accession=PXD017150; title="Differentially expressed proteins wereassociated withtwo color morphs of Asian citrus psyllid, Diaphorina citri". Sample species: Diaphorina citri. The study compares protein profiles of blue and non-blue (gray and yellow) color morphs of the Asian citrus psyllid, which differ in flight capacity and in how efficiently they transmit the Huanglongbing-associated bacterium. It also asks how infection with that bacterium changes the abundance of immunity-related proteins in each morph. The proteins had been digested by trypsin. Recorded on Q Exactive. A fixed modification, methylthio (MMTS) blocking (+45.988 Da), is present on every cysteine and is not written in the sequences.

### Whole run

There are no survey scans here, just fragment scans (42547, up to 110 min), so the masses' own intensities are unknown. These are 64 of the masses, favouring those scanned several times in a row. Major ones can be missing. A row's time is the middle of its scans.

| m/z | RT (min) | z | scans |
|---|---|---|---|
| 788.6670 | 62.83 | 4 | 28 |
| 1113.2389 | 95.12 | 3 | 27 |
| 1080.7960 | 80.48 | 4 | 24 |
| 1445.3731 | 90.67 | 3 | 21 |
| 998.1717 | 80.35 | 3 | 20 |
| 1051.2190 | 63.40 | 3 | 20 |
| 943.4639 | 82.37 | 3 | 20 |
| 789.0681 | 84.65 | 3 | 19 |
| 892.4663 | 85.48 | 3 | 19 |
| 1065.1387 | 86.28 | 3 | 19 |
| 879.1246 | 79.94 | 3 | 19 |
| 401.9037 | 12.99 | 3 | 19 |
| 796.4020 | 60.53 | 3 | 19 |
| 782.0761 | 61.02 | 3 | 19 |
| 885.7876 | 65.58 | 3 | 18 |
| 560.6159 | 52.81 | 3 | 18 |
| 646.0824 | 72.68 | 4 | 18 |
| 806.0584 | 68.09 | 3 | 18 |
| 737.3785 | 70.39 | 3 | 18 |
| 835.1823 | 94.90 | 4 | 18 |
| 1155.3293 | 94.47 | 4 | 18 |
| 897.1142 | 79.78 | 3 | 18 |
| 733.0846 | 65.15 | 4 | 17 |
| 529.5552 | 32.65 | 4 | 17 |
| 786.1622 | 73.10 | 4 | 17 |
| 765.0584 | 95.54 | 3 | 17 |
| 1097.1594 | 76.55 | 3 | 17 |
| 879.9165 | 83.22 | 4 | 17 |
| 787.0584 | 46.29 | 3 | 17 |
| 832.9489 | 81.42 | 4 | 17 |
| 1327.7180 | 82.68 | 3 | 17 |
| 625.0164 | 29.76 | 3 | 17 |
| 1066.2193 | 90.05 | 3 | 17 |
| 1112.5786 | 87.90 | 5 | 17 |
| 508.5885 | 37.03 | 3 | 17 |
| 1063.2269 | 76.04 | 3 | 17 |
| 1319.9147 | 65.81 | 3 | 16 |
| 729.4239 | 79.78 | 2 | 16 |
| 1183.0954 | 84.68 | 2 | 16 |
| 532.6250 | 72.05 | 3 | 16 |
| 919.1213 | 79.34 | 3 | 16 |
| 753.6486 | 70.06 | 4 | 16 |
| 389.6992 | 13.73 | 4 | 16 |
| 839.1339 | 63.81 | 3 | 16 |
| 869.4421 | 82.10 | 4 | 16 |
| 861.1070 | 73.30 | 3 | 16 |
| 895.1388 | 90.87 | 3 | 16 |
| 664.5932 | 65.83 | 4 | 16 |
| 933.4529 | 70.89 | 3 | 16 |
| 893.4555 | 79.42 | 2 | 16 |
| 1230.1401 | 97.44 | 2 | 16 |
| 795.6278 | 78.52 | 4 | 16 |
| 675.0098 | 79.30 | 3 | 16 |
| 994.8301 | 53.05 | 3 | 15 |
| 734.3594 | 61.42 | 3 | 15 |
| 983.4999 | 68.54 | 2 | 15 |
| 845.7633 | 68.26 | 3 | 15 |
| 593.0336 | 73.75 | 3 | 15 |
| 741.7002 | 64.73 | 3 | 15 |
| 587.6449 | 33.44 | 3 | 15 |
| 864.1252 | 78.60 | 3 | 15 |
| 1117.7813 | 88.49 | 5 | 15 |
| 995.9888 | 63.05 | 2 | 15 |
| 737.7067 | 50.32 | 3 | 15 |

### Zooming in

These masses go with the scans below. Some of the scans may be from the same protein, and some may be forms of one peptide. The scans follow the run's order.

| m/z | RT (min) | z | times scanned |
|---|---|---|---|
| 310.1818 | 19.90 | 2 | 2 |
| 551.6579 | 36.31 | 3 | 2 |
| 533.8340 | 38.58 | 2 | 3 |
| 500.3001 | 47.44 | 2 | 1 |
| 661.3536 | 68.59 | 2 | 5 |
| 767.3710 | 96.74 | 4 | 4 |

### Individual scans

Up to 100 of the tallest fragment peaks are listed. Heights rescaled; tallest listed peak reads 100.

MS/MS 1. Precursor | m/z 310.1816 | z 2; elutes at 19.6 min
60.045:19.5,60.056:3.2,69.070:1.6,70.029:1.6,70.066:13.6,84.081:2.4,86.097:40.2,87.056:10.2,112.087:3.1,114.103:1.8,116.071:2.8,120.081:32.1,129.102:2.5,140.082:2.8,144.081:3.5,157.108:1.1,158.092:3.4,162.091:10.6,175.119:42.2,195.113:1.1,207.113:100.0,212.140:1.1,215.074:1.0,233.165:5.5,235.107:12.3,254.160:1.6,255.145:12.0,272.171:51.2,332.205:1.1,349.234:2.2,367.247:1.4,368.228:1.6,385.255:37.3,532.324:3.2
Labelled peaks: none
Best candidate: unknown

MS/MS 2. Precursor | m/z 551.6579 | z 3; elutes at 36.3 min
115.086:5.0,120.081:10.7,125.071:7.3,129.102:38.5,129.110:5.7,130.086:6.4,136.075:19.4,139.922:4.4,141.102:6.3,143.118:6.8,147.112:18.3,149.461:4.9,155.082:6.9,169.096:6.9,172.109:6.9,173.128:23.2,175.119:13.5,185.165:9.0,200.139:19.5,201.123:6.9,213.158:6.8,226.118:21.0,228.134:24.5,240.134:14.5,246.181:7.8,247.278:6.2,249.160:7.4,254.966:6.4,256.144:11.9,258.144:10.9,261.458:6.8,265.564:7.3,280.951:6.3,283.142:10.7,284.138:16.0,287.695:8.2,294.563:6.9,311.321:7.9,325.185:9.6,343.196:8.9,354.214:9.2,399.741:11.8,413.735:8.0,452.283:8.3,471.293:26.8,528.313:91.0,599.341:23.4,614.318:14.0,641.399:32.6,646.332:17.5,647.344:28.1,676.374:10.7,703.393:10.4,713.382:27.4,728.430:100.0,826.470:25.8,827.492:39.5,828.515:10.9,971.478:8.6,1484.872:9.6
Labelled peaks:
- 728.43: y7
- 528.31: y5
- 827.49: y8
- 129.10: y1-H2O
- 641.40: y6
- 713.38: b6
- 471.29: y4
- 826.47: b7
- 228.13: b2
- 173.13: internal-SL-CO
- 226.12: internal-PQ
- 200.14: a2
- 147.11: y1
- 240.13: internal-KE-H2O
- 614.32: b5
- 256.14: y5-NH3(2+)
- 258.14: internal-KE
- 283.14: internal-GPQ
- 325.19: internal-PQV
- 185.17: internal-VL-CO
- 413.74: b7(2+)
- 246.18: y2
- 155.08: internal-GP
- 201.12: internal-SL
- 213.16: internal-VL
- 130.09: y1-NH3
Best candidate: VQKEEVLVSLGPQVK [99%]

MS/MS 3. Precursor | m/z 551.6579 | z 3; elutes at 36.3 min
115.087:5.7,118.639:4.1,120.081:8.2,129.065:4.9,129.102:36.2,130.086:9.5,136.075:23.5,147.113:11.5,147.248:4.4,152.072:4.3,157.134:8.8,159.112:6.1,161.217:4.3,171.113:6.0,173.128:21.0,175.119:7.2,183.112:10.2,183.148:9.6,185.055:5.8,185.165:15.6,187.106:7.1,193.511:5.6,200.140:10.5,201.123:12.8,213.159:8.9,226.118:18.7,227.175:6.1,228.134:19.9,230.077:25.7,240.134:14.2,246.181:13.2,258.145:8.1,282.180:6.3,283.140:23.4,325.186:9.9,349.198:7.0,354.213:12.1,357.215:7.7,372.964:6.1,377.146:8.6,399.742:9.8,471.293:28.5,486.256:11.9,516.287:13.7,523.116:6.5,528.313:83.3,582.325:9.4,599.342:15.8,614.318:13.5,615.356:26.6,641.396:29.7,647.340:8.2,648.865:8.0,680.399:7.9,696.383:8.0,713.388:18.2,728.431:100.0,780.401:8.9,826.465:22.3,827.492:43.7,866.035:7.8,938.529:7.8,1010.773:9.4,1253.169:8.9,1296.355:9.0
The same precursor as scan 2 and at about the same time. Shared peaks include that scan's b7, y1, y2, y4, y5, y6, y7 and y8.
Labelled peaks:
- 728.43: y7
- 528.31: y5
- 827.49: y8
- 129.10: y1-H2O
- 641.40: y6
- 471.29: y4
- 283.14: internal-GPQ
- 826.47: b7
- 173.13: internal-SL-CO
- 228.13: b2
- 226.12: internal-PQ
- 713.39: b6
- 185.17: internal-VL-CO
- 240.13: internal-KE-H2O
- 614.32: b5
- 246.18: y2
- 201.12: internal-SL
- 486.26: internal-KEEV
- 147.11: y1
- 200.14: a2
- 183.11: internal-SL-H2O
- 325.19: internal-PQV
- 130.09: y1-NH3
- 213.16: internal-VL
- 258.15: internal-KE
- 357.22: y3-NH3
- 187.11: internal-VS
- 159.11: internal-VS-CO
- 171.11: internal-LG
Best candidate: VQKEEVLVSLGPQVK [99%]

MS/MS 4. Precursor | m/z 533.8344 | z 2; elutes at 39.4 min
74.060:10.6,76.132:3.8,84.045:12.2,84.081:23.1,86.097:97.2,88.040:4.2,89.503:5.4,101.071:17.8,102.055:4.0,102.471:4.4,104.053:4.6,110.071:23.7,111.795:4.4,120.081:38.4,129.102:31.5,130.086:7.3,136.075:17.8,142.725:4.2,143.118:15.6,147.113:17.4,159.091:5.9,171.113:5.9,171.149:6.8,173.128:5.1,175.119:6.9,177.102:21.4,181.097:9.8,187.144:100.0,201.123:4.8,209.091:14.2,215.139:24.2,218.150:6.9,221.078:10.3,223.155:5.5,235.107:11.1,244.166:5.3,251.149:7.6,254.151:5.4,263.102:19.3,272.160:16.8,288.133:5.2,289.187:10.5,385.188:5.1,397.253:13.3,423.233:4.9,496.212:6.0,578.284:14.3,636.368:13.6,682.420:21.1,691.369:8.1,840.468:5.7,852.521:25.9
Labelled peaks:
- 187.14: a2
- 86.10: Imm-L/I
- 129.10: y1-H2O
- 852.52: y8
- 215.14: b2
- 110.07: Imm-H
- 84.08: Imm-K-NH3
- 682.42: y6
- 147.11: y1
- 272.16: b3
- 143.12: internal-LG-CO
- 397.25: y3
- 74.06: a1
- 251.15: internal-LH
- 130.09: y1-NH3
- 171.11: internal-LG
- 223.16: internal-LH-CO
- 254.15: b3-H2O
- 244.17: a3
- 423.23: internal-TALH
Best candidate: TLGITALHIK [65%]

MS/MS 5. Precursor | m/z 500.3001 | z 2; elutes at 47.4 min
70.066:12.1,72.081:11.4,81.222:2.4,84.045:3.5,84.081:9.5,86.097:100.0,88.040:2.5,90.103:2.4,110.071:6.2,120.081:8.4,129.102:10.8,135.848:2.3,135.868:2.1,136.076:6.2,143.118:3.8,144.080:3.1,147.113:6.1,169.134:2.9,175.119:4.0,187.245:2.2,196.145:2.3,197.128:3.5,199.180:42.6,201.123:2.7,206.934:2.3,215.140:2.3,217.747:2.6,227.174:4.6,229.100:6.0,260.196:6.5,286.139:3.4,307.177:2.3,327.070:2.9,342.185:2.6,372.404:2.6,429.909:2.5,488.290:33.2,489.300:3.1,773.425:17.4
Labelled peaks:
- 86.10: Imm-L/I
- 199.18: a2
- 488.29: y4
- 773.43: y7
- 70.07: Imm-P
- 72.08: Imm-V
- 129.10: y1-H2O
- 84.08: Imm-K-NH3
- 260.20: y2
- 147.11: y1
- 229.10: internal-PM
- 227.17: b2
- 197.13: internal-VP
- 286.14: internal-DAV
- 169.13: internal-VP-CO
- 342.19: internal-PML
- 88.04: Imm-D
Best candidate: LIDAVPMLK [45%]

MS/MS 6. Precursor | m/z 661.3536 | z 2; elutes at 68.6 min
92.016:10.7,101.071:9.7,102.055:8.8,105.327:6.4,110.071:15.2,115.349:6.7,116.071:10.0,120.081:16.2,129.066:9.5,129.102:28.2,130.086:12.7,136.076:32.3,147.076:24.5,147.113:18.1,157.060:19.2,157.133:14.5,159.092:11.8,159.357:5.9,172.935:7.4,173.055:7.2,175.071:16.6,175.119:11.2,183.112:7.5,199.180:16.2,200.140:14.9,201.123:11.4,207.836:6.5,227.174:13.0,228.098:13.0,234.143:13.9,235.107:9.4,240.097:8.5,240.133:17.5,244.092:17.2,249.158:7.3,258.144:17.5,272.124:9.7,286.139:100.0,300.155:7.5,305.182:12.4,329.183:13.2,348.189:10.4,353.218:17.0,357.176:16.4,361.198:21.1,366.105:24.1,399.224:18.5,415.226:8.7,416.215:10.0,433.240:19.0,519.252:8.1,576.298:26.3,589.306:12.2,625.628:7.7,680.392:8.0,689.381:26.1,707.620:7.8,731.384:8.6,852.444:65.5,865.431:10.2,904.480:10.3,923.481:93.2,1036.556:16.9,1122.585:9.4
Labelled peaks: none
Best candidate: not identified

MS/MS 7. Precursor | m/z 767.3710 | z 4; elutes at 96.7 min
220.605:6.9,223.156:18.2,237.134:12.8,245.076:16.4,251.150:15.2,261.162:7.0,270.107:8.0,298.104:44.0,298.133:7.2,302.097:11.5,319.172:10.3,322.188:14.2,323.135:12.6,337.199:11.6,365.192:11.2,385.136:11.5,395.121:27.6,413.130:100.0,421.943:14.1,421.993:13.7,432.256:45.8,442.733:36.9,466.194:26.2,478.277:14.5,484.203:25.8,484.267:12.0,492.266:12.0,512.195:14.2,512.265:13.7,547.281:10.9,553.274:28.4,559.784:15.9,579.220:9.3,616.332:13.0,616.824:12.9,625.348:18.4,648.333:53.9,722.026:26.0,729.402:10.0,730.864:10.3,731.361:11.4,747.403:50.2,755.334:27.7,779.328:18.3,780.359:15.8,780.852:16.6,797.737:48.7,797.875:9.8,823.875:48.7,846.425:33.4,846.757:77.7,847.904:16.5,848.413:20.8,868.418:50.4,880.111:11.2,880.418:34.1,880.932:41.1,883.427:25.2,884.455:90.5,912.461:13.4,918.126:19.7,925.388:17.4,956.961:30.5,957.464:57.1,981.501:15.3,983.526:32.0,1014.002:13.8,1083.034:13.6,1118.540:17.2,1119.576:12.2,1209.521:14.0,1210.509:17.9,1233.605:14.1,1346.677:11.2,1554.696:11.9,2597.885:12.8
Labelled peaks:
- 413.13: b4-H2O
- 884.46: y8
- 846.76: y23(3+) iso1
- 957.46: y17(2+) iso1
- 648.33: y6
- 747.40: y7
- 432.26: y4
- 298.10: b3-H2O
- 442.73: y8(2+)
- 846.43: y23(3+)
- 983.53: y9
- 956.96: y17(2+)
- 883.43: y16(2+)
- 848.41: y15(2+) iso1
- 847.90: y15(2+)
- 322.19: internal-AHI
- 512.20: b5-H2O
- 616.33: y11(2+)
- 492.27: y9(2+)
- 302.10: internal-GED
- 731.36: y13(2+) iso1
- 1346.68: y12
- 365.19: y7-H2O(2+)
- 547.28: y5
- 730.86: y13(2+)
- 319.17: y3
Best candidate: EGEDVFGVAHIFASFNDTFVHVTDLSGR [99%]

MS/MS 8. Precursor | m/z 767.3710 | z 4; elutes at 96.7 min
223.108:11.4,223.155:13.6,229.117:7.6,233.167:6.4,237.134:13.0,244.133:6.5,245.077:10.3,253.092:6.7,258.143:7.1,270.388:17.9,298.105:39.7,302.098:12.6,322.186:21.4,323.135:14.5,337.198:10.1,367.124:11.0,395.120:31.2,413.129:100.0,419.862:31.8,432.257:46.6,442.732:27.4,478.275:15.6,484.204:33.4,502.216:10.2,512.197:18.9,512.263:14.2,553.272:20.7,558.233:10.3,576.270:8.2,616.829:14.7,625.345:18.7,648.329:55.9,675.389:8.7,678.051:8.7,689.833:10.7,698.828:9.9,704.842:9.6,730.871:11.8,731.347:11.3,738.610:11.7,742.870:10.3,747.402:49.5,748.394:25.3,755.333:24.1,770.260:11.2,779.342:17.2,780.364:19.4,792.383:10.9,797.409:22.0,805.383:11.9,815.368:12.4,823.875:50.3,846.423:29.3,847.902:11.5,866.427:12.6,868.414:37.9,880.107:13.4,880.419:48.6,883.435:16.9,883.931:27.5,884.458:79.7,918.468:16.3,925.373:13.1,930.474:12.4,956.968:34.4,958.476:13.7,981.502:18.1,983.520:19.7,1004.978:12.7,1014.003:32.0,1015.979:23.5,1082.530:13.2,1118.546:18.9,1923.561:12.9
Same precursor as scan 7 and at about the same time. Shared peaks include scan 7's y8, y8(2+), y9, y13(2+), y15(2+), y16(2+), y17(2+) and y23(3+).
Labelled peaks:
- 413.13: b4-H2O
- 884.46: y8
- 648.33: y6
- 747.40: y7
- 432.26: y4
- 298.11: b3-H2O
- 956.97: y17(2+)
- 846.42: y23(3+)
- 883.93: y16(2+) iso1
- 442.73: y8(2+)
- 797.41: y22(3+)
- 322.19: internal-AHI
- 983.52: y9
- 512.20: b5-H2O
- 883.44: y16(2+)
- 1004.98: y18-NH3(2+)
- 302.10: internal-GED
- 815.37: b8-H2O
- 730.87: y13(2+)
- 847.90: y15(2+)
- 258.14: internal-LSG
Best candidate: EGEDVFGVAHIFASFNDTFVHVTDLSGR [90%]

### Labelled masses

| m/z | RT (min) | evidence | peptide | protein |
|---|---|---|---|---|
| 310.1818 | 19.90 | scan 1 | unknown | - |
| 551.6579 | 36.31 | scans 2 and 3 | VQKEEVLVSLGPQVK | 40S ribosomal protein S14 (Q0PXX5) |
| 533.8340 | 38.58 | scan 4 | TLGITALHIK (uncertain) | 40S ribosomal protein S14 (Q0PXX5), if the peptide is right |
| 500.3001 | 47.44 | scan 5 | LIDAVPMLK (only a guess) | cAMP-dependent protein kinase type II regulatory subunit-like (A0A1S3DNN7), if the peptide is right |
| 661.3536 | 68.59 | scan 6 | unknown | - |
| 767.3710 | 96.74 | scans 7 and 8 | EGEDVFGVAHIFASFNDTFVHVTDLSGR | 40S ribosomal protein S14 (Q0PXX5) |

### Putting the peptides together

- Scans 2, 3, 7 and 8: 2 peptides of 40S ribosomal protein S14 (LOC103506688, Q0PXX5). These scans cover residues 8-50 of its 151 residues. Scan 4 may belong here too.